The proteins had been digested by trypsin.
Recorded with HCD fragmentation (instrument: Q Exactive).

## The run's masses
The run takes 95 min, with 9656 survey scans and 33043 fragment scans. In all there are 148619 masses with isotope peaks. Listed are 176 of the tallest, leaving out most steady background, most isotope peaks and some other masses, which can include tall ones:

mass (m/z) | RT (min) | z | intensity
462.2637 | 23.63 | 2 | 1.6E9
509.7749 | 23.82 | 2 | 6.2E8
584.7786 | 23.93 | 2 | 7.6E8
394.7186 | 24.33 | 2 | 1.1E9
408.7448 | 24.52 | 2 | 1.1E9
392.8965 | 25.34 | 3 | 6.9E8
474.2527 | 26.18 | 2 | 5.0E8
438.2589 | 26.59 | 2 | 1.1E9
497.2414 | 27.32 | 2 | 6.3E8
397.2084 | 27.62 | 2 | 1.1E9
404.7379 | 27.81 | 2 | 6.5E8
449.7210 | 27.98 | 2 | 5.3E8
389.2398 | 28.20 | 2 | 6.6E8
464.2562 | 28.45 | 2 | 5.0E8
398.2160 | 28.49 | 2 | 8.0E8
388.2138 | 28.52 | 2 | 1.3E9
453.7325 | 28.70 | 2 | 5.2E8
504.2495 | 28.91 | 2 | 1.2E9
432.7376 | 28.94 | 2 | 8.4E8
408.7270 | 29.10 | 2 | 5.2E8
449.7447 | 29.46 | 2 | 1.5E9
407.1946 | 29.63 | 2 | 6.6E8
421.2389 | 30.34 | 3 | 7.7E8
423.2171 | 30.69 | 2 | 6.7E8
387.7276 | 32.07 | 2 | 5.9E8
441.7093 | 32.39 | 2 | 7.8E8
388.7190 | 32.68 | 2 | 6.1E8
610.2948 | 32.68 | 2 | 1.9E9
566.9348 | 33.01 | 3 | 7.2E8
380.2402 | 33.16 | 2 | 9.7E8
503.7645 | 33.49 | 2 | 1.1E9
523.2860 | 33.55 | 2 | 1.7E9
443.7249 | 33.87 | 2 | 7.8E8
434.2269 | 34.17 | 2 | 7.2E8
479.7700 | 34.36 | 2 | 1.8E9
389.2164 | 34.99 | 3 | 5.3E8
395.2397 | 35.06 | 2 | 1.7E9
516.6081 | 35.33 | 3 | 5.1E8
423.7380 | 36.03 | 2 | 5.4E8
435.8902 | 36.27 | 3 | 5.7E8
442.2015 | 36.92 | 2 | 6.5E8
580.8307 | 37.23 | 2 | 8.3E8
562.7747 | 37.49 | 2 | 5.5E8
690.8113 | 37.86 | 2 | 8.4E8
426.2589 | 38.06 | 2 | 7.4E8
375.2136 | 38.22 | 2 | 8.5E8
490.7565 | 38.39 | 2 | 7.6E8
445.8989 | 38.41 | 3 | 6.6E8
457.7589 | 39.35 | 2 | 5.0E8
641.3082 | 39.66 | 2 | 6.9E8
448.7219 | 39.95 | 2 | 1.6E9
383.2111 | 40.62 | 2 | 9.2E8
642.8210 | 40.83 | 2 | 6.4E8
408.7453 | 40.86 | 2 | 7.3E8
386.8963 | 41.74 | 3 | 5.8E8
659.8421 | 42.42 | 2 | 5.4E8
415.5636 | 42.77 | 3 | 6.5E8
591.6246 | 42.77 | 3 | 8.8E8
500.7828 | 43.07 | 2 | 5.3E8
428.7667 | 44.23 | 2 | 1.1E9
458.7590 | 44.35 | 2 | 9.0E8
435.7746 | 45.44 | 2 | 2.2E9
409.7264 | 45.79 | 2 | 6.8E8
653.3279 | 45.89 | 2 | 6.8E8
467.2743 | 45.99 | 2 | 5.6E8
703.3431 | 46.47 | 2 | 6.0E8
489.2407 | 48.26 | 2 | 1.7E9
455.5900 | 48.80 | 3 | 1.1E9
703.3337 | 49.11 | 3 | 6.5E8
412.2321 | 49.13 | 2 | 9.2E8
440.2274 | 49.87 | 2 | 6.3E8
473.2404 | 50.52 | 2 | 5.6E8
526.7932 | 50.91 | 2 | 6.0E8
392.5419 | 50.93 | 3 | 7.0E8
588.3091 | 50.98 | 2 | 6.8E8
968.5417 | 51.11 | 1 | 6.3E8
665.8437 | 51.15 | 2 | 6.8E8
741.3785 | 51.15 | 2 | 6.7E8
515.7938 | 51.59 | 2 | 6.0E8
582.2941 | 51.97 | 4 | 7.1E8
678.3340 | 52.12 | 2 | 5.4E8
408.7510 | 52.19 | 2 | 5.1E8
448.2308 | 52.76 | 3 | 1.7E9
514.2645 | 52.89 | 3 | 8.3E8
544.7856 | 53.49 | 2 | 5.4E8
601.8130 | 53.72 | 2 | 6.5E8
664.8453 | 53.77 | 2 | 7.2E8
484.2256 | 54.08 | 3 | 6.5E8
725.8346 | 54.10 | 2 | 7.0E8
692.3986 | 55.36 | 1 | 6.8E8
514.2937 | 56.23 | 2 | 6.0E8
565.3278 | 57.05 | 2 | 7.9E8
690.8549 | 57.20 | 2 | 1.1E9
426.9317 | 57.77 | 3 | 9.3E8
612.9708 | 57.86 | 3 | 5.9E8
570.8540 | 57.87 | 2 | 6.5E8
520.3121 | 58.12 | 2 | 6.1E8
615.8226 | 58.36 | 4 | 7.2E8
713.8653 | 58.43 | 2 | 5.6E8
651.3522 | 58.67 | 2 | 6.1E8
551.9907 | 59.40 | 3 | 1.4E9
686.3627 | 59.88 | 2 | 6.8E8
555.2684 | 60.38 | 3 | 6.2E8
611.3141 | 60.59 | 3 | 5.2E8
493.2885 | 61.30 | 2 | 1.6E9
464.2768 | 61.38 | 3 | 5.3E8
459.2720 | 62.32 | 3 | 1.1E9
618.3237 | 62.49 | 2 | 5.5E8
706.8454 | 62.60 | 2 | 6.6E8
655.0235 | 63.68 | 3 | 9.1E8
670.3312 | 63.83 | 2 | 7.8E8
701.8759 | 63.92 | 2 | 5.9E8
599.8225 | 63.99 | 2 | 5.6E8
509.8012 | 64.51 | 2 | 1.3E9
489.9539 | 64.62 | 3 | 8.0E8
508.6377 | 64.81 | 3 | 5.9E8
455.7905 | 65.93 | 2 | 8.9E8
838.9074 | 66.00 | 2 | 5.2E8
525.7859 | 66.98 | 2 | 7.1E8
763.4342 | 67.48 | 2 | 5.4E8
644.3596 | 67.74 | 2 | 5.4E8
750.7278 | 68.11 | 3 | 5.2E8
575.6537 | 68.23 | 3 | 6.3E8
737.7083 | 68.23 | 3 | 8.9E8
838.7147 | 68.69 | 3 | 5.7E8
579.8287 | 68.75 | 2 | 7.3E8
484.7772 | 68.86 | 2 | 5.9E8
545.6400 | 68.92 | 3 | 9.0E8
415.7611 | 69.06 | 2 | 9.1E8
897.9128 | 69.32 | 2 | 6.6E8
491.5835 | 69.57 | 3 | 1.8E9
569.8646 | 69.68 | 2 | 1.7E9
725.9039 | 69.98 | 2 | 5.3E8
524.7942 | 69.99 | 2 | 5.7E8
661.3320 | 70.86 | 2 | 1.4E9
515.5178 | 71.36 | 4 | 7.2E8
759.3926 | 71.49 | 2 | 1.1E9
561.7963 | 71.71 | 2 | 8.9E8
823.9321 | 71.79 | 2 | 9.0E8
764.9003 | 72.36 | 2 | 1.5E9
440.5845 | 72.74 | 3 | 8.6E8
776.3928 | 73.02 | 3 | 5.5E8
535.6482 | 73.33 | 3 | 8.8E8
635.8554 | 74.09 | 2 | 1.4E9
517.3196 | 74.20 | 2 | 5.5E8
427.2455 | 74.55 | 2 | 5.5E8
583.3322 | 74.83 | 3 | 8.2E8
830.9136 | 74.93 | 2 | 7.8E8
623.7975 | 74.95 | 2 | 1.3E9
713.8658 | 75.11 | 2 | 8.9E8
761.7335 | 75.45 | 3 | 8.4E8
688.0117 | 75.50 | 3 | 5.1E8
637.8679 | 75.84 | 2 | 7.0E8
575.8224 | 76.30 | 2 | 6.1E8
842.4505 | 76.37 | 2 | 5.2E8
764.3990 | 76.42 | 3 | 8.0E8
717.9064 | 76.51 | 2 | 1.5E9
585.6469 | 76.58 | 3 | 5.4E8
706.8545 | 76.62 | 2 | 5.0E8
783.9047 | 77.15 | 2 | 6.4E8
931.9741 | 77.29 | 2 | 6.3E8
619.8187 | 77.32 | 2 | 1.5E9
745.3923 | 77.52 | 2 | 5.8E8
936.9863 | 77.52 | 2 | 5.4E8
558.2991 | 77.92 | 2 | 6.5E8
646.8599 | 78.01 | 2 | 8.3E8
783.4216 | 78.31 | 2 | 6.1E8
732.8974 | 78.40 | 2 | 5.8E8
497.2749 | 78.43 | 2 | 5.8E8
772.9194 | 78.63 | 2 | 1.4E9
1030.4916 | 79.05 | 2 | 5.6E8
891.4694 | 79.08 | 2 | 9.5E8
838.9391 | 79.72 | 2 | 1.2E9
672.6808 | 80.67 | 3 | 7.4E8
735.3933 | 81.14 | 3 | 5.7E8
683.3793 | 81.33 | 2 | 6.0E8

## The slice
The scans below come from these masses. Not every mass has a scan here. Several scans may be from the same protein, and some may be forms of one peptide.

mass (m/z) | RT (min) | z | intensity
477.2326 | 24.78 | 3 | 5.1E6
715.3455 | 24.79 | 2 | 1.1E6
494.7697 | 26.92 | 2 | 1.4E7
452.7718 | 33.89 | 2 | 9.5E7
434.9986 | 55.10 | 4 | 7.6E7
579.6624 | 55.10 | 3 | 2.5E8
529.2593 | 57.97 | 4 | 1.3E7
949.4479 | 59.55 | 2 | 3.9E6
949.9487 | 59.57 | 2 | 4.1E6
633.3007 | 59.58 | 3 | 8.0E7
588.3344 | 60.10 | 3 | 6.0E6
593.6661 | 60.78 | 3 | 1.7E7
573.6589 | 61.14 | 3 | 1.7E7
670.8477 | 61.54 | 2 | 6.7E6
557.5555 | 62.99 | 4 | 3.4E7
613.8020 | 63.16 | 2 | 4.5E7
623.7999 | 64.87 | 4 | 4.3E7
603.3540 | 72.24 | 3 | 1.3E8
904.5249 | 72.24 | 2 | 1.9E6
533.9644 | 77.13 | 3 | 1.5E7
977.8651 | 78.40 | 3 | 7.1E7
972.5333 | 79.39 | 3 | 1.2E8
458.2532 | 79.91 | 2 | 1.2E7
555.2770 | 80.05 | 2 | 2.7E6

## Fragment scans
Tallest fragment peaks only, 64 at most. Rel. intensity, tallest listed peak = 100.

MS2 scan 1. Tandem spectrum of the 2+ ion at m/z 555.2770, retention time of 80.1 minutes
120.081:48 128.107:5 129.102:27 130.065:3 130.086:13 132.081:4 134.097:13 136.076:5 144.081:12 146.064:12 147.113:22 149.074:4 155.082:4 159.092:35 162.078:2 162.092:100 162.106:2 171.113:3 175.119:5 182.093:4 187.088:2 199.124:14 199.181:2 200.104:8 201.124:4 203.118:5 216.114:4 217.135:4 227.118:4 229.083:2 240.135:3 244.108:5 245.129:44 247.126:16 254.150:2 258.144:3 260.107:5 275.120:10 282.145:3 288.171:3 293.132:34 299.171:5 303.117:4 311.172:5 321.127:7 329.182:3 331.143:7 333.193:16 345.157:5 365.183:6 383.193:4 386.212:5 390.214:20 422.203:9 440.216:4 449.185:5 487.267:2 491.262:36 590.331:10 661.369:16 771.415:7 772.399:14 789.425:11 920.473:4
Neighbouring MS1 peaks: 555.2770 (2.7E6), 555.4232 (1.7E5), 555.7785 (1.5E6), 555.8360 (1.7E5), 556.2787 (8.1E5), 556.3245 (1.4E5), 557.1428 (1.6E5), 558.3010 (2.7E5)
Peak labels:
120.08	F immonium
129.10	y1-H2O
130.09	y1-NH3
147.11	y1
159.09	W immonium
162.09	a1
171.11	internal-AV
200.10	internal-QA
201.12	internal-VT
216.11	internal-GW-CO
240.14	internal-VTG-H2O
244.11	internal-GW
258.14	internal-VTG
260.11	internal-MQ
293.13	a2
299.17	internal-QAV
303.12	b2-H2O
321.13	b2
329.18	internal-AVTG
331.14	internal-MQA
333.19	y2
345.16	internal-TGW
386.21	y7-H2O 2+
390.21	y3
449.19	b3
491.26	y4
590.33	y5
661.37	y6
771.42	y7-H2O
772.40	y7-NH3
789.43	y7
920.47	y8
Best hit: [+42.0106]-FMQAVTGWK 85%; else something unlisted 15%

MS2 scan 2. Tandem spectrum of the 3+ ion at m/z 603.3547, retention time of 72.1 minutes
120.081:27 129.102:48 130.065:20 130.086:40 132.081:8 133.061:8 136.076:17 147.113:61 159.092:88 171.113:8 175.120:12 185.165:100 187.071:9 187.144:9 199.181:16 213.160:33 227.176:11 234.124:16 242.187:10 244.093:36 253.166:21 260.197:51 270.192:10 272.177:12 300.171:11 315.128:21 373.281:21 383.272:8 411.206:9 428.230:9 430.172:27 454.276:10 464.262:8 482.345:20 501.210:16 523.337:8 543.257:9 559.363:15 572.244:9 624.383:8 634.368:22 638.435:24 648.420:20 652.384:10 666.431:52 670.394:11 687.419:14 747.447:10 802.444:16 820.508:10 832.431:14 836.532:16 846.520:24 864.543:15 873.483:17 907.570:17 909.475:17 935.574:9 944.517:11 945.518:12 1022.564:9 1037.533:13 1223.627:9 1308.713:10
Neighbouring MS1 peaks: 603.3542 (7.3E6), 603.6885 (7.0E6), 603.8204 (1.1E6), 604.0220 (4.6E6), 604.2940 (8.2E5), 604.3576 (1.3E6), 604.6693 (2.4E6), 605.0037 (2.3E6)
Peak labels:
129.10	y1-H2O
130.09	y1-NH3
147.11	y1
159.09	W immonium
185.17	a2
187.07	internal-AD
187.14	y3 2+
199.18	internal-LL-CO
213.16	b2
227.18	internal-LL
242.19	y2-H2O
244.09	internal-DQ
260.20	y2
270.19	internal-LR
272.18	internal-WI-CO
300.17	internal-WI
315.13	internal-ADQ
373.28	y3
428.23	internal-QWI
430.17	internal-DQW
454.28	internal-LRPS
482.35	b4
501.21	internal-ADQW
543.26	internal-DQWI
559.36	y4
638.44	a6
648.42	b6-H2O
666.43	b6
670.39	y5-NH3
687.42	y5
802.44	y6
846.52	b8-H2O
873.48	y7
907.57	a9
935.57	b9
944.52	y8
945.52	y8 M+1
Best hit: VLLRPSPTAADQWILK 99%

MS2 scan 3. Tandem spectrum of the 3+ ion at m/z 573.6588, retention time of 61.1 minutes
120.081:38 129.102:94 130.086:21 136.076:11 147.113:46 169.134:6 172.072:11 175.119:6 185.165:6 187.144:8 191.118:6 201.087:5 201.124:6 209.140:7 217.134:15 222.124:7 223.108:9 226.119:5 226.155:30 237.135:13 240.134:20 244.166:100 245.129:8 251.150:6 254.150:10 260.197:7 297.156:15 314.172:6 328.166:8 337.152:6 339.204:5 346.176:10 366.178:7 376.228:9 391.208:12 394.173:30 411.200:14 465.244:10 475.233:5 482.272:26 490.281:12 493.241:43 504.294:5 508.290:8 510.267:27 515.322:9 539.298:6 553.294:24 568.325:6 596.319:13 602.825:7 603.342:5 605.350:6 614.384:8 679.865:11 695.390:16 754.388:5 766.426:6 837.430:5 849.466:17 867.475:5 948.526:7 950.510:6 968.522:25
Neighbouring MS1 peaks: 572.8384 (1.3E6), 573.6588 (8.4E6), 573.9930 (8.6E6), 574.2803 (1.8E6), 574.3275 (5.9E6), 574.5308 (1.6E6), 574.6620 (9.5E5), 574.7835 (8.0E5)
Peak labels:
120.08	F immonium
129.10	y1-H2O
130.09	y1-NH3
147.11	y1
172.07	internal-GN
201.12	internal-TV
209.14	internal-HV-CO
217.13	internal-PF-CO
222.12	b2-H2O
223.11	b2-NH3
226.16	y2-H2O
237.14	internal-HV
240.13	b2
244.17	y2
245.13	internal-PF
251.15	internal-LH
297.16	b3
328.17	internal-PFT-H2O
346.18	internal-PFT
376.23	y7 2+
394.17	b4-NH3
411.20	b4
482.27	a5
493.24	b5-NH3
510.27	b5
515.32	y5
553.29	b10 2+
596.32	internal-PFTLH
602.83	b11 2+
605.35	y11 2+
614.38	y6
679.87	b13-H2O 2+
695.39	internal-PFTLHV
754.39	b7
837.43	b8-H2O
950.51	b9-H2O
968.52	b9
Best hit: KE[-18.0106]GNVPFTLHVATVPK 90%

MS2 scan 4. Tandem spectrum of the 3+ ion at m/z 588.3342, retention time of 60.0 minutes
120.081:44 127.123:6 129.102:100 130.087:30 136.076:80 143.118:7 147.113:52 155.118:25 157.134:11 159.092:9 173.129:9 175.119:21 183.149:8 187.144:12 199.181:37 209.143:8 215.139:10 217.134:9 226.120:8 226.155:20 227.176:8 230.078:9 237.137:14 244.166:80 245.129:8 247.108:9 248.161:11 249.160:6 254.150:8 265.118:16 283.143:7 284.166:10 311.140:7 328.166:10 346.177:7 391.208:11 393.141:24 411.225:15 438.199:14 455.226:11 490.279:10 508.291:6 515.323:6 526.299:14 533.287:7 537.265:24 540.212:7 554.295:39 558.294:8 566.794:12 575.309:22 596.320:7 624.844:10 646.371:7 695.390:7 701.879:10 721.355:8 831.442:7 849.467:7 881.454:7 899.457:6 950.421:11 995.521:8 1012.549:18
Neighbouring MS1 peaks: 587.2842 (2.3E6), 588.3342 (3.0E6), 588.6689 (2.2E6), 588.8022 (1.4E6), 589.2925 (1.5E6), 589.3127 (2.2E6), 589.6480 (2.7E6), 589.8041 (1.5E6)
Relative to scan 3, this peptide measures about 44.03 Da heavier. Shared peaks include that scan's y1, y2 and y5. Shifted by that mass, divided by the ion's charge: that scan's b4 to 455.23, b5 to 554.30, b9 to 1012.55, b10 2+ to 575.31, b11 2+ to 624.84.
Peak labels:
120.08	F immonium
127.12	a1
129.10	y1-H2O
130.09	y1-NH3
147.11	y1
155.12	b1
187.14	internal-TL-CO
215.14	internal-TL
217.13	internal-PF-CO
226.16	y2-H2O
237.14	internal-HV
244.17	y2
245.13	internal-PF
249.16	y5-H2O 2+
328.17	internal-PFT-H2O
346.18	internal-PFT
438.20	b4-NH3
455.23	b4
515.32	y5
526.30	a5
537.27	b5-NH3
554.30	b5
566.79	b10-NH3 2+
575.31	b10 2+
596.32	internal-PFTLH
624.84	b11 2+
646.37	y12-NH3 2+
695.39	internal-PFTLHV
701.88	b13-H2O 2+
881.45	b8-H2O
899.46	b8
995.52	b9-NH3
1012.55	b9
Best hit: [+26.0157]-KEGNVPFTLHVATVPK 85%; else something unlisted 15%

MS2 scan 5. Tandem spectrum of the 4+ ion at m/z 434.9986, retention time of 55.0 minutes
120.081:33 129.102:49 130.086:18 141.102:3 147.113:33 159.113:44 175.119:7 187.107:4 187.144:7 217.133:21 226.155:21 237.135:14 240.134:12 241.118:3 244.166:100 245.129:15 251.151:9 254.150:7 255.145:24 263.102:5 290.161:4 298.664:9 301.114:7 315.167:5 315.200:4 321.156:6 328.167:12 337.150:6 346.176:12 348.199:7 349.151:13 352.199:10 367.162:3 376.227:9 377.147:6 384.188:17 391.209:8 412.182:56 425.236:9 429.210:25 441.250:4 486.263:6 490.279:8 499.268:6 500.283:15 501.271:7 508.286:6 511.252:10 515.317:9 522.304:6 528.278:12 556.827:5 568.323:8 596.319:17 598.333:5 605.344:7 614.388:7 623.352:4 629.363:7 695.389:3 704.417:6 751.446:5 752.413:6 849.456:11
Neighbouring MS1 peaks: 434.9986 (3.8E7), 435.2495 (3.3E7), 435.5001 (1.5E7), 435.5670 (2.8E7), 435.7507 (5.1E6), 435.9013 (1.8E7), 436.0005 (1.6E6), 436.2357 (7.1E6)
Against scan 3, this peptide measures about 18.01 Da heavier. Shared peaks include scan 3's y1, y2, y5, y6 and y7 2+. Moved by the same mass: that scan's b3 to 315.17, b4 to 429.21, b5 to 528.28.
Peak labels:
120.08	F immonium
129.10	y1-H2O
130.09	y1-NH3
147.11	y1
217.13	internal-PF-CO
226.16	y2-H2O
237.14	internal-HV
240.13	b2-H2O
241.12	b2-NH3
244.17	y2
245.13	internal-PF
251.15	y7 3+
301.11	internal-EGN
315.17	b3
328.17	internal-PFT-H2O
346.18	internal-PFT
352.20	internal-TLH
376.23	y7 2+
412.18	b4-NH3
429.21	b4
499.27	internal-FTLH
500.28	a5
511.25	b5-NH3
515.32	y5
528.28	b5
556.83	y10 2+
596.32	internal-PFTLH
614.39	y6
695.39	internal-PFTLHV
751.45	y7
Best hit: KEGNVPFTLHVATVPK 99%

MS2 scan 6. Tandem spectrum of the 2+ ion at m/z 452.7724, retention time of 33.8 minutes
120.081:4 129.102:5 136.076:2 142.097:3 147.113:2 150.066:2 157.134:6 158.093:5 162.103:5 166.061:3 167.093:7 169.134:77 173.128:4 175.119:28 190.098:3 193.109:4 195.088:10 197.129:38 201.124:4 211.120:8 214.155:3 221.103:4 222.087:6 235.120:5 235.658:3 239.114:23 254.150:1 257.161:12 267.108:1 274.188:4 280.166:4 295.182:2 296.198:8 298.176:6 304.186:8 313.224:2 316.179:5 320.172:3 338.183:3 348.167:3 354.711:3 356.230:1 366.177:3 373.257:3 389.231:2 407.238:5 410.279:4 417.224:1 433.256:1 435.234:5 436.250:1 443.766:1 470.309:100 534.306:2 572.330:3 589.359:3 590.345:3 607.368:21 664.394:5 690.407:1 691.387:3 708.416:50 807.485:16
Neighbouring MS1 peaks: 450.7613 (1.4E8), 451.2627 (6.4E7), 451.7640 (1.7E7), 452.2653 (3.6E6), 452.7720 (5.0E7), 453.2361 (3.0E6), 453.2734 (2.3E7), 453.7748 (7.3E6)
Peak labels:
158.09	y1-NH3
169.13	a2
173.13	internal-VT-CO
175.12	y1
197.13	b2
201.12	internal-VT
211.12	internal-TH-CO
221.10	internal-TH-H2O
235.12	internal-HP
235.66	y4 2+
239.11	internal-TH
257.16	y2-NH3
274.19	y2
280.17	b3-H2O
296.20	internal-PVV
298.18	b3
304.19	y5 2+
316.18	b6 2+
320.17	internal-VTH-H2O
338.18	internal-VTH
354.71	y6 2+
356.23	y3-NH3
373.26	y3
407.24	a4
417.22	b4-H2O
433.26	internal-HPVV
435.23	b4
443.77	parent-H2O 2+
470.31	y4
590.35	y5-NH3
607.37	y5
690.41	y6-H2O
691.39	y6-NH3
708.42	y6
807.49	y7
Best hit: PVTHPVVR 99%

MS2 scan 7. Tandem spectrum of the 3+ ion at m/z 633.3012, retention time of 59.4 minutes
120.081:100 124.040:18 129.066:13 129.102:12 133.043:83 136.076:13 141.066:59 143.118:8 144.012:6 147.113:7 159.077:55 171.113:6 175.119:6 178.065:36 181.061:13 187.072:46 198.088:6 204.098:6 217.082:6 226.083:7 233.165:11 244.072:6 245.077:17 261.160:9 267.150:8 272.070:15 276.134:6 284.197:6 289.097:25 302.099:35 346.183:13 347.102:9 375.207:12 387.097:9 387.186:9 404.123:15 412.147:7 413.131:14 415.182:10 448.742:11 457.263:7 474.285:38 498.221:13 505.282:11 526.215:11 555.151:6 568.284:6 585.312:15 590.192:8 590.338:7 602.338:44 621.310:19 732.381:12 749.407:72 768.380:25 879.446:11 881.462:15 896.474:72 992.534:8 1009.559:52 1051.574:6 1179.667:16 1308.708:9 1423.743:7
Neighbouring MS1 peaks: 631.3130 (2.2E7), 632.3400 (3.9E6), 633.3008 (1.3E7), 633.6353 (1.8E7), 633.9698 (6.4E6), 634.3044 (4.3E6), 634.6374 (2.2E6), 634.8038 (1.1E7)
Peak labels:
120.08	F immonium
129.10	y1-H2O
133.04	C(cam) immonium
143.12	internal-GI-CO
147.11	y1
159.08	a2
171.11	internal-GI
187.07	b2
217.08	internal-DE-CO
233.17	internal-LF-CO
245.08	internal-DE
261.16	internal-LF
276.13	internal-FQ
284.20	internal-GIL
289.10	internal-C[+57.0215]Q
302.10	internal-DEG
347.10	b3
375.21	y6 2+
404.12	internal-C[+57.0215]QD
415.18	internal-DEGI
448.74	y7 2+
505.28	y8 2+
585.31	y5-NH3
590.19	b5
590.34	y10 2+
602.34	y5
732.38	y6-NH3
749.41	y6
879.45	y7-NH3
896.47	y7
992.53	y8-NH3
1009.56	y8
1179.67	y10
1308.71	y11
1423.74	y12
Best hit: GEC[+57.0215]QDEGILFFQGNRK 99%

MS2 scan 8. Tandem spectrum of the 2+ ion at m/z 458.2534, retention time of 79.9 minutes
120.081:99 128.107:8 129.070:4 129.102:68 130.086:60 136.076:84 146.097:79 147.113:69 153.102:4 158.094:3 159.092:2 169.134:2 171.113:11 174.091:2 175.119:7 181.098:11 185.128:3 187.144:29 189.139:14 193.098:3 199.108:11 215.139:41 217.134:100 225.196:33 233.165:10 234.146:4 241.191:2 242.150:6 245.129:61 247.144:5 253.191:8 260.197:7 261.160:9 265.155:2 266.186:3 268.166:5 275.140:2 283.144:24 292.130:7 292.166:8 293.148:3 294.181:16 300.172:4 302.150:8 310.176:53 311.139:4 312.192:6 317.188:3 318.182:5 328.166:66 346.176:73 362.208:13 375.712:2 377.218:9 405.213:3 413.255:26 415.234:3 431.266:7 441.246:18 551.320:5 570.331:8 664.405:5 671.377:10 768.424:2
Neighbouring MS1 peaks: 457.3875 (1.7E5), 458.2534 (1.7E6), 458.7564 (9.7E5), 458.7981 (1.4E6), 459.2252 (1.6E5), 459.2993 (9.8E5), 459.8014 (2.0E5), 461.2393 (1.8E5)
Peak labels:
120.08	F immonium
129.10	y1-H2O
130.09	y1-NH3
136.08	Y immonium
146.10	a1
147.11	y1
174.09	b1
187.14	internal-TI-CO
215.14	internal-TI
217.13	a2
233.17	internal-IF-CO
245.13	b2
261.16	internal-IF
283.14	internal-FY-CO
292.17	y2-H2O
293.15	y2-NH3
310.18	y2
311.14	internal-FY
318.18	a3
328.17	b3-H2O
346.18	b3
362.21	internal-TIF
441.25	b4-H2O
570.33	y4
671.38	y5
Best hit: [+26.0157]-FATIFYK 90%

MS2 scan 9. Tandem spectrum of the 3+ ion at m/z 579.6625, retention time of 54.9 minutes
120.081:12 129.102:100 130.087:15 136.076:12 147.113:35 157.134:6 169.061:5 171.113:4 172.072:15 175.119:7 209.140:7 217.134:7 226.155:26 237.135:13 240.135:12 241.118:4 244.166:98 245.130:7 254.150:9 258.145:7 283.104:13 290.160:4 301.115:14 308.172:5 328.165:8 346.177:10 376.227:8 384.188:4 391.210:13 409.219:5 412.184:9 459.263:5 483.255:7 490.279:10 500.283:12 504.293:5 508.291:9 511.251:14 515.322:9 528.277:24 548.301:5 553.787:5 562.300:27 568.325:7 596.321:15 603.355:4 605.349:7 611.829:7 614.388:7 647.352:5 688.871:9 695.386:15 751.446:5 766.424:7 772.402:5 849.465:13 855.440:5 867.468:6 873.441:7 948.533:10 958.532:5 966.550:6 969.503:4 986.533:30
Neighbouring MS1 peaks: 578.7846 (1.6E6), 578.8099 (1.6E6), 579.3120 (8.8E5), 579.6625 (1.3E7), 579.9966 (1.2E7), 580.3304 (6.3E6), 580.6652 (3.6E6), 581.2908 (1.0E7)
Same neutral mass as scan 5, in a different charge state and at about the same time. The peaks in common include scan 5's b5, y1, y2, y5, y6, y7 and y7 2+.
Peak labels:
120.08	F immonium
129.10	y1-H2O
130.09	y1-NH3
147.11	y1
171.11	internal-VA
172.07	internal-GN
209.14	internal-HV-CO
217.13	internal-PF-CO
226.16	y2-H2O
237.14	internal-HV
240.14	b2-H2O
241.12	b2-NH3
244.17	y2
245.13	internal-PF
258.15	b2
283.10	internal-EGN-H2O
301.12	internal-EGN
308.17	internal-HVA
328.17	internal-PFT-H2O
346.18	internal-PFT
376.23	y7 2+
409.22	internal-HVAT
412.18	b4-NH3
459.26	internal-PFTL
500.28	a5
511.25	b5-NH3
515.32	y5
528.28	b5
553.79	b10-NH3 2+
562.30	b10 2+
596.32	internal-PFTLH
605.35	y11 2+
611.83	b11 2+
614.39	y6
647.35	b12 2+
688.87	b13-H2O 2+
695.39	internal-PFTLHV
751.45	y7
772.40	b7
855.44	b8-H2O
873.44	b8
958.53	a9
969.50	b9-NH3
986.53	b9
Best hit: KEGNVPFTLHVATVPK 99%

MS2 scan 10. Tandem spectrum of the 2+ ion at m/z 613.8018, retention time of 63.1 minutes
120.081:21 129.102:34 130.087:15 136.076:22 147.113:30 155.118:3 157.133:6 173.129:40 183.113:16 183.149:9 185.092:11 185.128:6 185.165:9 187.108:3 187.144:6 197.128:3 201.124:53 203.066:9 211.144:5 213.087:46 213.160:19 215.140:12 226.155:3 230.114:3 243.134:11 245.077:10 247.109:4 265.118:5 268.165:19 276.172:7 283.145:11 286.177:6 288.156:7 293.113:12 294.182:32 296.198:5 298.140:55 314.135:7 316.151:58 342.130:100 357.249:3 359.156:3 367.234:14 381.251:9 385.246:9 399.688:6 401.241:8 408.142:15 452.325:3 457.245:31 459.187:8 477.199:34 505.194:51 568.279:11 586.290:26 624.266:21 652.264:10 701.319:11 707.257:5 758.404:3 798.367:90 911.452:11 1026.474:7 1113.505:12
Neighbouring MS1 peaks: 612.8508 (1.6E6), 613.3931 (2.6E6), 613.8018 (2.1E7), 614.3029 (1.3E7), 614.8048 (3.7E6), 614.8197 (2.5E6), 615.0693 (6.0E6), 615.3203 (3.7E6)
Peak labels:
120.08	F immonium
129.10	y1-H2O
130.09	y1-NH3
136.08	Y immonium
147.11	y1
173.13	a2
183.11	b2-H2O
183.15	internal-IP-CO
185.09	internal-PD-CO
201.12	b2
203.07	internal-SD
211.14	internal-IP
213.09	internal-PD
245.08	internal-DE
265.12	internal-EY-CO
276.17	y2-H2O
288.16	a3
293.11	internal-EY
294.18	y2
298.14	b3-H2O
316.15	b3
342.13	internal-PDE
399.69	y6 2+
408.14	internal-DEY
457.25	y3
505.19	internal-PDEY
568.28	y4-H2O
586.29	y4
652.26	internal-PDEYF
701.32	y5
798.37	y6
911.45	y7
1026.47	y8
1113.51	y9
Best hit: ISDIPDEYFK 99%

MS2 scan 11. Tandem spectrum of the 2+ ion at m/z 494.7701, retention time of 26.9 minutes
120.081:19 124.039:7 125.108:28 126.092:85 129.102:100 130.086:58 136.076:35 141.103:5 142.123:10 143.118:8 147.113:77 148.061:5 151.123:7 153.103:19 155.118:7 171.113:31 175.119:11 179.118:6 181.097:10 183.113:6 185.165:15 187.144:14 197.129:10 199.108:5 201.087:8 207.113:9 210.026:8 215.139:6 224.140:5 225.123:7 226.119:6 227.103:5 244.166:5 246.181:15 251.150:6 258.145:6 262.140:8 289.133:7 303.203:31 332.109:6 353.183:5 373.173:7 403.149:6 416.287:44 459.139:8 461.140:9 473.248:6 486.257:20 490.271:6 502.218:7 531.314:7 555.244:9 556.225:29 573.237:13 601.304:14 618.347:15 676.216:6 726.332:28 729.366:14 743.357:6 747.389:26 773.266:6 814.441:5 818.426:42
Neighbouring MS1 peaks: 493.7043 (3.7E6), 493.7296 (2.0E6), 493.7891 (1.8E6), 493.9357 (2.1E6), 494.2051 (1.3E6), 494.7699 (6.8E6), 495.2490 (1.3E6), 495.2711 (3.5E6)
Peak labels:
129.10	y1-H2O
130.09	y1-NH3
147.11	y1
246.18	y2
258.15	b2
486.26	b4
726.33	b6-NH3
743.36	b6
Best hit: KEVEEQVK 50%; else something unlisted 50%

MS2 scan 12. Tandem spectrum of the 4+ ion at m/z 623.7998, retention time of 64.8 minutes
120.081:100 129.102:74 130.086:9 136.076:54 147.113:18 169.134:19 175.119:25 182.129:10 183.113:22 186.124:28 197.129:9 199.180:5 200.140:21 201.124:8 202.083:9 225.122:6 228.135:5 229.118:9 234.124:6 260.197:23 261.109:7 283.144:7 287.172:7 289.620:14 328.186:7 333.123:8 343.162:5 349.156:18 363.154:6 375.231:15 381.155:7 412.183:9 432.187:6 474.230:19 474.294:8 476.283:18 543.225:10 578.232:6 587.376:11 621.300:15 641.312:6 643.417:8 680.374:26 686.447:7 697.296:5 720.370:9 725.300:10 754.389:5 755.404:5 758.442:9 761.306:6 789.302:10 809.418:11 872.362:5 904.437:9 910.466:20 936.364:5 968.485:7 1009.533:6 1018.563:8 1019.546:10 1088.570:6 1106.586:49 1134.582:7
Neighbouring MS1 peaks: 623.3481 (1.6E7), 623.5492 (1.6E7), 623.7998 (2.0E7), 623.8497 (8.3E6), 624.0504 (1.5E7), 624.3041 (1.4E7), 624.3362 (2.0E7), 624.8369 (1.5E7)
Peak labels:
120.08	F immonium
136.08	Y immonium
175.12	y1
287.17	internal-TGK
333.12	b4
381.16	internal-AGHD
476.28	y4
578.23	b7-CH4SO
680.37	y6
725.30	b8-CH4SO
761.31	a8
789.30	b8
809.42	y7
910.47	y8
936.36	b9
1009.53	y9
1088.57	y10-H2O
1106.59	y10
Best hit: M[+15.9949]GAGHDGFFYTGKPVTEGFTSIR at M+1 90%
From: methylaspartate ammonia-lyase (TDE_2235, Q73KI3)
Looks chimeric with: QVSNMVIVDIK, charge 2, m/z 623.35; its peaks: y1 147.11, b2 228.14, y2 260.20, y4 474.29, y5 587.38, y6 686.45, y9 1018.56

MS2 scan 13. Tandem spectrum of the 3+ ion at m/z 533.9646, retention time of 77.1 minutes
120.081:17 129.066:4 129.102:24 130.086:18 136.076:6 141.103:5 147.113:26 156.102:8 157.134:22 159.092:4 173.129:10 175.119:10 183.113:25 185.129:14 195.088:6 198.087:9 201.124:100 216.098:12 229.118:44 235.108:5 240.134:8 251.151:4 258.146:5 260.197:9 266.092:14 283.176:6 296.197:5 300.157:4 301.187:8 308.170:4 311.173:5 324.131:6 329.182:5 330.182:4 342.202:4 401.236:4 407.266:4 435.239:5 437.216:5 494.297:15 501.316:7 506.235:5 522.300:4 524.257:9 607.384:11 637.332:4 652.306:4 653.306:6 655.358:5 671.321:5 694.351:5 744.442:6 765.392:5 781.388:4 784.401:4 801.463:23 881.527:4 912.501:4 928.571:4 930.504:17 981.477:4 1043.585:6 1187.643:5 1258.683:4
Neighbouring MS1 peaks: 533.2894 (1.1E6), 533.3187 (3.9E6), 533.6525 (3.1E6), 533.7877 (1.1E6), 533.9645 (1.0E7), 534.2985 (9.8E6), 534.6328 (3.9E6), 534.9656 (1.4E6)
Peak labels:
120.08	F immonium
129.07	internal-AG
129.10	y1-H2O
130.09	y1-NH3
147.11	y1
157.13	internal-IA-CO
185.13	internal-IA
195.09	internal-GH
198.09	internal-AGS-H2O
201.12	a2
216.10	internal-AGS
229.12	b2
235.11	internal-SF
240.13	internal-GSL-H2O
251.15	internal-HL
258.15	internal-GSL
260.20	y2
300.16	internal-DIA
308.17	internal-GHL
324.13	internal-EGH
329.18	internal-IAGS
342.20	b3
401.24	y7 2+
407.27	y3
437.22	internal-LEGH
494.30	y4
522.30	y9 2+
607.38	y5
744.44	y6
801.46	y7
912.50	y8-H2O
930.50	y8
1043.59	y9
1187.64	y11
1258.68	y12
Best hit: LDIAGSLEGHLSFLK 99%

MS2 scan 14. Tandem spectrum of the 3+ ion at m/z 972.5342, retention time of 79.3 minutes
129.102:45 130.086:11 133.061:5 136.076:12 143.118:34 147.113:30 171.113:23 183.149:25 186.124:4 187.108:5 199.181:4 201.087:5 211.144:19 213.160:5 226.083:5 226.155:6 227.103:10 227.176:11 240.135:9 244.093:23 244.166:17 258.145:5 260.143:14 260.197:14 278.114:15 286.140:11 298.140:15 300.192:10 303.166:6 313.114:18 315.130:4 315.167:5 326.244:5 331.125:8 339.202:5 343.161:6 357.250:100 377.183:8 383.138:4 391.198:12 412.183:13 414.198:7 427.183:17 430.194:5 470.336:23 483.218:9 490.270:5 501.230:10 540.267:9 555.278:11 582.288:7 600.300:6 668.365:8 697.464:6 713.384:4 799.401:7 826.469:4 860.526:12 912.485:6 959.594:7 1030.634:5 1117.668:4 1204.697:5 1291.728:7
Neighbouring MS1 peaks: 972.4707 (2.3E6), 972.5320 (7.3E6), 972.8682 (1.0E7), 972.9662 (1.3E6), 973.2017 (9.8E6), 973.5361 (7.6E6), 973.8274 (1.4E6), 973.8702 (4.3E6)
Peak labels:
129.10	y1-H2O
130.09	y1-NH3
136.08	Y immonium
143.12	a2
147.11	y1
171.11	b2
183.15	internal-LP-CO
187.11	internal-SV
199.18	internal-LL-CO
201.09	internal-EA
211.14	internal-LP
213.16	internal-VL
226.16	internal-KP
227.10	internal-PE
227.18	internal-LL
244.09	internal-DQ
258.15	a3
260.14	internal-MK
260.20	y2
278.11	internal-YN
286.14	b3
298.14	internal-PEA
300.19	internal-SVL
313.11	internal-DQS-H2O
315.17	internal-QSV
326.24	internal-VLL
331.13	internal-DQS
343.16	internal-VDQ
357.25	y3
377.18	internal-VYN
391.20	internal-YNL
414.20	b4
427.18	internal-PEAE
430.19	internal-VDQS
470.34	y4
483.22	b5-H2O
490.27	internal-VYNL
501.23	b5
540.27	internal-PEAEL
582.29	b6-H2O
600.30	b6
697.46	y6
713.38	b7
826.47	b8
860.53	y7
959.59	y8
1030.63	y9
1117.67	y10
1204.70	y11
1291.73	y12
Best hit: AVDQSVLLMKPEAELSSSAVYNLLPLK 99%

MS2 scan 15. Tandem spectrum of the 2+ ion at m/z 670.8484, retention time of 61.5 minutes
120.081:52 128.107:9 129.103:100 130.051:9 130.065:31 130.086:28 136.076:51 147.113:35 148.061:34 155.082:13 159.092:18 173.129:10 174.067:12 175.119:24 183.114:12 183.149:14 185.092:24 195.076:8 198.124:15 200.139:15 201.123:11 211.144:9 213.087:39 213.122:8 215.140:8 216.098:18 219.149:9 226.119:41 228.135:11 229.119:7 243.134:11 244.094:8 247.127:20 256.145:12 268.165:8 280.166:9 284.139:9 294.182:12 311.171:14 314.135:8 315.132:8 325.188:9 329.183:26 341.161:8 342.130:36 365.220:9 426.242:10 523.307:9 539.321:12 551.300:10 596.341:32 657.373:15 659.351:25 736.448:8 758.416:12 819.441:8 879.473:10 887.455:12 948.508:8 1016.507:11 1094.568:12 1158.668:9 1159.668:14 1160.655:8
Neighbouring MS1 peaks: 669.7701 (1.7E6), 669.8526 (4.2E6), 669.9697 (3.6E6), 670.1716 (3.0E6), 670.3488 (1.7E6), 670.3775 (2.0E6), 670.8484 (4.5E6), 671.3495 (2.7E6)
Peak labels:
130.05	y1-H2O
148.06	y1
159.09	W immonium
183.11	b2-NH3
200.14	b2
229.12	y2-H2O
247.13	y2
268.17	internal-PLG
311.17	b3-H2O
329.18	b3
341.16	internal-GPW
365.22	internal-PLGP
539.32	b5
551.30	internal-PLGPW
596.34	b6
879.47	b8
948.51	b9-H2O
1094.57	b10
Best hit: KAEPLGPWSQVE 99%

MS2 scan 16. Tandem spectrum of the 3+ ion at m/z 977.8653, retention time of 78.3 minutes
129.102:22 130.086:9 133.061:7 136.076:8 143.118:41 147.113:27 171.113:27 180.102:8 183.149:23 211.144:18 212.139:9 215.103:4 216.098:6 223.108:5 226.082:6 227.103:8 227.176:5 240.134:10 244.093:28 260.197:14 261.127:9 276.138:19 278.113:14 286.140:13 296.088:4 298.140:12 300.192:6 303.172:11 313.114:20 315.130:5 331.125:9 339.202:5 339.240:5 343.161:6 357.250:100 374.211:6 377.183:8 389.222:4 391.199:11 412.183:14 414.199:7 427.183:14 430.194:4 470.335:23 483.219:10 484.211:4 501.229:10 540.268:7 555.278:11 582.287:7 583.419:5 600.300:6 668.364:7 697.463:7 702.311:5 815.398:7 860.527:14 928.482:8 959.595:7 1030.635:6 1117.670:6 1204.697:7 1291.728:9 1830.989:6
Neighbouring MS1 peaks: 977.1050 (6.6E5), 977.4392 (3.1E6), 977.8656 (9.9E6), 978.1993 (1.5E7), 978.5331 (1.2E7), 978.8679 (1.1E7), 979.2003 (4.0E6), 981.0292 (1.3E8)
Against scan 14, this peptide measures about 15.99 Da heavier. The peaks in common include that scan's y4, y6, y7, y8, y9, y10, y11 and y12.
Peak labels:
129.10	y1-H2O
130.09	y1-NH3
136.08	Y immonium
143.12	a2
147.11	y1
171.11	b2
183.15	internal-LP-CO
211.14	internal-LP
215.10	internal-VD
216.10	internal-QS
227.10	internal-PE
227.18	internal-LL
244.09	internal-DQ
260.20	y2
261.13	internal-LM[+15.9949]
276.14	internal-M[+15.9949]K
278.11	internal-YN
286.14	b3
298.14	internal-PEA
300.19	internal-SVL
313.11	internal-DQS-H2O
331.13	internal-DQS
339.24	y3-H2O
343.16	internal-VDQ
357.25	y3
374.21	internal-LLM[+15.9949]
377.18	internal-VYN
389.22	internal-LM[+15.9949]K
391.20	internal-YNL
414.20	b4
427.18	internal-PEAE
430.19	internal-VDQS
470.34	y4
483.22	b5-H2O
501.23	b5
540.27	internal-PEAEL
582.29	b6-H2O
583.42	y5
600.30	b6
697.46	y6
860.53	y7
959.60	y8
1030.64	y9
1117.67	y10
1204.70	y11
1291.73	y12
1830.99	y17
Best hit: AVDQSVLLM[+15.9949]KPEAELSSSAVYNLLPLK 99%

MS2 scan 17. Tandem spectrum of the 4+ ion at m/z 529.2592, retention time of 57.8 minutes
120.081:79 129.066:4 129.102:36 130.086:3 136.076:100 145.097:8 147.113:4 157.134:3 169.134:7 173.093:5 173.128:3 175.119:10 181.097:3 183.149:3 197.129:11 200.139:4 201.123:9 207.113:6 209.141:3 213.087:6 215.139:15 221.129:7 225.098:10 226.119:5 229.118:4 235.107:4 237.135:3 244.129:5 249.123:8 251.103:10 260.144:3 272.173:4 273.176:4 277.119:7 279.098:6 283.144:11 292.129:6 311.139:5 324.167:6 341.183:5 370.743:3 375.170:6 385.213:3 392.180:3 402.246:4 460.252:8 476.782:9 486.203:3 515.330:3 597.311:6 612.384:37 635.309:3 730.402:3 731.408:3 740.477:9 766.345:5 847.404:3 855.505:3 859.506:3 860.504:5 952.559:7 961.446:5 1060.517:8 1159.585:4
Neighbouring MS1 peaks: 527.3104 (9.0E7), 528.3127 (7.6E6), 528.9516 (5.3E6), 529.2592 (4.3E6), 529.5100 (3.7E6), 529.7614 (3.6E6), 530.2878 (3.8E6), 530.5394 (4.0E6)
Peak labels:
120.08	F immonium
136.08	Y immonium
145.10	a2
173.09	b2
175.12	y1
324.17	internal-SHV
460.25	y4-CH4SO
597.31	y5-CH4SO
847.40	y7-CH4SO
961.45	b17-H2O 2+
1060.52	y9-CH4SO
1159.59	y10-CH4SO
Best hit: ATFYALSHVVNSYHM[+15.9949]TTR 60%; else something unlisted 40%

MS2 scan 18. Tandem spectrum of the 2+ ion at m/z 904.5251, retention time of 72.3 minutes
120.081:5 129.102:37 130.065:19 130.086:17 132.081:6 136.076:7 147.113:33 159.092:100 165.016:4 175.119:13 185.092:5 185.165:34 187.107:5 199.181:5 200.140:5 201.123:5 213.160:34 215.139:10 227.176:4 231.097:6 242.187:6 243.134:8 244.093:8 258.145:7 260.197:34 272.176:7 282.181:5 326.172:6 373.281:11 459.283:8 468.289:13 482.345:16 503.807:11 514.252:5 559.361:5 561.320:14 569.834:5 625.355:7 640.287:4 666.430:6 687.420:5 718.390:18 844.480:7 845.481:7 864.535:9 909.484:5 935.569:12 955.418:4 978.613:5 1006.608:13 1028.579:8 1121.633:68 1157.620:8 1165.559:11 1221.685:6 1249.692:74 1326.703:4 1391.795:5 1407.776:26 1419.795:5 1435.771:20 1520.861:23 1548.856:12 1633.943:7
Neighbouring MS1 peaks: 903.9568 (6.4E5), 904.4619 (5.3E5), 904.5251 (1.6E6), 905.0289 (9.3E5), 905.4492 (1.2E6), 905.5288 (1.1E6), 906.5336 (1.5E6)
The same neutral mass as scan 2, at another charge and at about the same time. The peaks in common include scan 2's b4, b6, b9, y1, y2, y3, y4 and y5.
Peak labels:
129.10	y1-H2O
130.09	y1-NH3
147.11	y1
159.09	W immonium
185.09	internal-PS
185.17	a2
199.18	internal-LL-CO
213.16	b2
227.18	internal-LL
242.19	y2-H2O
244.09	internal-DQ
260.20	y2
373.28	y3
459.28	b9-H2O 2+
468.29	b9 2+
482.35	b4
503.81	b10 2+
559.36	y4
561.32	b11 2+
625.36	b12 2+
666.43	b6
687.42	y5
718.39	b13 2+
864.54	b8
935.57	b9
978.61	a10
1006.61	b10
1121.63	b11
1249.69	b12
1326.70	y12
1407.78	a13
1435.77	b13
1520.86	a14
1548.86	b14
Best hit: VLLRPSPTAADQWILK 99%

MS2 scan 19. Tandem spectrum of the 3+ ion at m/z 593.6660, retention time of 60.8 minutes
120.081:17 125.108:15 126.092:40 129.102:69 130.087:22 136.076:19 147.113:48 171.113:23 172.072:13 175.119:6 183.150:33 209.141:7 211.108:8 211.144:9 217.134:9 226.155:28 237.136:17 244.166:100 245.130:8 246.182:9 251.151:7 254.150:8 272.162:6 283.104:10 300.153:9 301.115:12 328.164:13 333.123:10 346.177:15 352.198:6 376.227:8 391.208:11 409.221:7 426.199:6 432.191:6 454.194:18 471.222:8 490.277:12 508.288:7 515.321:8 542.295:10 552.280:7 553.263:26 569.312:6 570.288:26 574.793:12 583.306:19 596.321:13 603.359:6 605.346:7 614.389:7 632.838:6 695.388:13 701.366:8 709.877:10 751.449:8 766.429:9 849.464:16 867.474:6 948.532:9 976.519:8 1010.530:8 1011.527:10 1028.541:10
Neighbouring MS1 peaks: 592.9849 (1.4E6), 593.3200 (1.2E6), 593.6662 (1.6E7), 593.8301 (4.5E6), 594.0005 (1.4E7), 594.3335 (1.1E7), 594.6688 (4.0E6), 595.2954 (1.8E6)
Relative to scan 9, this peptide measures about 42.01 Da heavier. Shared peaks include that scan's y1, y2, y5, y6, y7 and y7 2+. Moved by the same mass, divided by the ion's charge: scan 9's b2 to 300.15, b5 to 570.29, b9 to 1028.54, b10 2+ to 583.31, b11 2+ to 632.84.
Peak labels:
120.08	F immonium
129.10	y1-H2O
130.09	y1-NH3
147.11	y1
171.11	b1
172.07	internal-GN
209.14	internal-HV-CO
217.13	internal-PF-CO
226.16	y2-H2O
237.14	internal-HV
244.17	y2
245.13	internal-PF
251.15	internal-LH
272.16	a2
283.10	internal-EGN-H2O
300.15	b2
301.12	internal-EGN
328.16	internal-PFT-H2O
346.18	internal-PFT
352.20	internal-TLH
376.23	y7 2+
409.22	internal-HVAT
454.19	b4-NH3
471.22	b4
515.32	y5
542.30	a5
552.28	b5-H2O
553.26	b5-NH3
570.29	b5
574.79	b10-NH3 2+
583.31	b10 2+
596.32	internal-PFTLH
614.39	y6
632.84	b11 2+
695.39	internal-PFTLHV
709.88	b13-H2O 2+
751.45	y7
1010.53	b9-H2O
1011.53	b9-NH3
1028.54	b9
Best hit: [+42.0106]-KEGNVPFTLHVATVPK 85%; else something unlisted 15%

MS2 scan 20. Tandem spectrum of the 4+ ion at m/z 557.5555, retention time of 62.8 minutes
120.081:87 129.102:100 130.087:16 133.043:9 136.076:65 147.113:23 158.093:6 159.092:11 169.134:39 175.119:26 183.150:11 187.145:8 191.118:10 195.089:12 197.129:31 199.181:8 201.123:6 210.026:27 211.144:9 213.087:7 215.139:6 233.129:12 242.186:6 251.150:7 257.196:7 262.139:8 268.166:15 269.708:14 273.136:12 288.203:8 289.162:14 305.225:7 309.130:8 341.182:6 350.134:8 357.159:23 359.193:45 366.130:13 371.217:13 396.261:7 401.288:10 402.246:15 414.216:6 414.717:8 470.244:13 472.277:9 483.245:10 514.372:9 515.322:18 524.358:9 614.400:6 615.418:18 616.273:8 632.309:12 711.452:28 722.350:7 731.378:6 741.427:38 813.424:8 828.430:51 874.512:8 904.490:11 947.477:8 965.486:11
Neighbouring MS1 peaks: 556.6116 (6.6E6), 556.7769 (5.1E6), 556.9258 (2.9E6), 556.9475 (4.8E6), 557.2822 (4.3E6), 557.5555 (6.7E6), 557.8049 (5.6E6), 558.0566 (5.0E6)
Peak labels:
120.08	F immonium
129.10	y1-H2O
130.09	y1-NH3
133.04	C(cam) immonium
136.08	Y immonium
147.11	y1
242.19	b2
262.14	y2
268.17	internal-PVA
341.18	y3-H2O
350.13	internal-FSD
357.16	internal-PVC[+57.0215]
359.19	y3
366.13	internal-SDY
396.26	internal-KPVA
414.22	internal-YIH
414.72	y7 2+
470.24	internal-PVC[+57.0215]L
472.28	y4
483.25	y8 2+
632.31	y5
722.35	y12 2+
731.38	y6
828.43	y7
947.48	y8-H2O
965.49	y8
Best hit: LKKPVAFSDYIHPVC[+57.0215]LPDK 99%

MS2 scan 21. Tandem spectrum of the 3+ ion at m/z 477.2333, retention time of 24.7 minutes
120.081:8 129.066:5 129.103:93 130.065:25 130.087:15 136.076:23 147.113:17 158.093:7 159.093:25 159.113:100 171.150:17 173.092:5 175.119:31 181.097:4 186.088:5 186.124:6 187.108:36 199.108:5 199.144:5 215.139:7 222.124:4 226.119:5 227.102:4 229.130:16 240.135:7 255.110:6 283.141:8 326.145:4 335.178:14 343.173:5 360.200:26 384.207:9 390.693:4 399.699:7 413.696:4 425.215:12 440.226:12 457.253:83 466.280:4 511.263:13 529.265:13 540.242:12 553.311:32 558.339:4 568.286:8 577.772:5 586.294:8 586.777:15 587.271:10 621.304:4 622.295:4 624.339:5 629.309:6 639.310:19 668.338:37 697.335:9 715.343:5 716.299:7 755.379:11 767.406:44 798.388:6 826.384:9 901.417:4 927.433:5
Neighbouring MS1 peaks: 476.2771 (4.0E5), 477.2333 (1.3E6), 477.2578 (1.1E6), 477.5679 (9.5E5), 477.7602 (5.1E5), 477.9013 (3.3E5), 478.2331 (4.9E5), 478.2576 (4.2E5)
Peak labels:
158.09	y1-NH3
159.09	W immonium
175.12	y1
229.13	y4 2+
240.14	b2-H2O
283.14	internal-PGQ
343.17	y3-NH3
360.20	y3
413.70	b6-H2O 2+
440.23	y4-NH3
457.25	y4
511.26	b4-H2O
568.29	y5-H2O
577.77	y9-H2O 2+
586.29	y5
586.78	y9 2+
715.34	parent 2+
826.38	b6-H2O
901.42	y7
Best hit: EKN[+0.9840]RWEEPGQR 98%

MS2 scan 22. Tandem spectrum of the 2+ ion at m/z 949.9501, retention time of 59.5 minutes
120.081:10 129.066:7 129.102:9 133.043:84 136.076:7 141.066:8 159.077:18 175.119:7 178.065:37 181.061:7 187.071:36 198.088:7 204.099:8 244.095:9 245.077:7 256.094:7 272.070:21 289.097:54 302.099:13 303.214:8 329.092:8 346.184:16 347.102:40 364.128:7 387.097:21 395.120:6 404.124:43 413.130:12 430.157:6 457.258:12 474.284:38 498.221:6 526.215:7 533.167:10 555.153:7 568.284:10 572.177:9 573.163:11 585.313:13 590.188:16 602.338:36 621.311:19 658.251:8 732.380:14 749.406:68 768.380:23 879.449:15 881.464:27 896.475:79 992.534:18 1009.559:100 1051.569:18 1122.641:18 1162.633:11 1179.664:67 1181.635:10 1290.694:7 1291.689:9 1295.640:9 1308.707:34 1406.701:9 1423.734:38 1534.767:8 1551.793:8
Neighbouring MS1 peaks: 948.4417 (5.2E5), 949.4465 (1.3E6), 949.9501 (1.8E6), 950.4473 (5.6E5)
Peak labels:
120.08	F immonium
129.10	y1-H2O
133.04	C(cam) immonium
159.08	a2
187.07	b2
244.10	internal-QD
245.08	internal-DE
289.10	internal-C[+57.0215]Q
302.10	internal-DEG
303.21	y2
329.09	b3-H2O
347.10	b3
404.12	internal-C[+57.0215]QD
430.16	internal-QDEG
474.28	y4
533.17	internal-EC[+57.0215]QD
572.18	b5-H2O
573.16	b5-NH3
585.31	y5-NH3
590.19	b5
602.34	y5
732.38	y6-NH3
749.41	y6
879.45	y7-NH3
896.48	y7
992.53	y8-NH3
1009.56	y8
1122.64	y9
1162.63	y10-NH3
1179.66	y10
1290.69	y11-H2O
1291.69	y11-NH3
1308.71	y11
1406.70	y12-NH3
1423.73	y12
1534.77	y13-NH3
1551.79	y13
Best hit: GEC[+57.0215]QDEGILFFQGNRK at M+1 99%

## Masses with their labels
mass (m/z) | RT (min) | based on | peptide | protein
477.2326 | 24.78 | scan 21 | EKN[+0.9840]RWEEPGQR | -
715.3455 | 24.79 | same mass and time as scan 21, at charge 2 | EKN[+0.9840]RWEEPGQR | -
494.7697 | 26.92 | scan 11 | KEVEEQVK (uncertain) | -
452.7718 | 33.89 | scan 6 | PVTHPVVR | -
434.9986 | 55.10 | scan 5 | KEGNVPFTLHVATVPK | -
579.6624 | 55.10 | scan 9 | KEGNVPFTLHVATVPK | -
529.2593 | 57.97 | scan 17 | ATFYALSHVVNSYHM[+15.9949]TTR (uncertain) | -
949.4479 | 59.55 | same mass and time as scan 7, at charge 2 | GEC[+57.0215]QDEGILFFQGNRK | -
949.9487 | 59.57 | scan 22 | GEC[+57.0215]QDEGILFFQGNRK at M+1 | -
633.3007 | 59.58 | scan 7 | GEC[+57.0215]QDEGILFFQGNRK | -
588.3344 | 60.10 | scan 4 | [+26.0157]-KEGNVPFTLHVATVPK | -
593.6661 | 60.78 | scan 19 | [+42.0106]-KEGNVPFTLHVATVPK | -
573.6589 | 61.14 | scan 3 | KE[-18.0106]GNVPFTLHVATVPK | -
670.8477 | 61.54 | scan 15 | KAEPLGPWSQVE | -
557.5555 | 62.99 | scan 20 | LKKPVAFSDYIHPVC[+57.0215]LPDK | -
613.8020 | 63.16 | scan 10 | ISDIPDEYFK | -
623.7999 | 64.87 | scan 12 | M[+15.9949]GAGHDGFFYTGKPVTEGFTSIR at M+1 | methylaspartate ammonia-lyase (Q73KI3)
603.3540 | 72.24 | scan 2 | VLLRPSPTAADQWILK | -
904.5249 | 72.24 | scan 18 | VLLRPSPTAADQWILK | -
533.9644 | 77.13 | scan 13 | LDIAGSLEGHLSFLK | -
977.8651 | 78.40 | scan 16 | AVDQSVLLM[+15.9949]KPEAELSSSAVYNLLPLK | -
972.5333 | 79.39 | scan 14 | AVDQSVLLMKPEAELSSSAVYNLLPLK | -
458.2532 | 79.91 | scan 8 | [+26.0157]-FATIFYK | -
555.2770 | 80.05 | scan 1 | [+42.0106]-FMQAVTGWK | -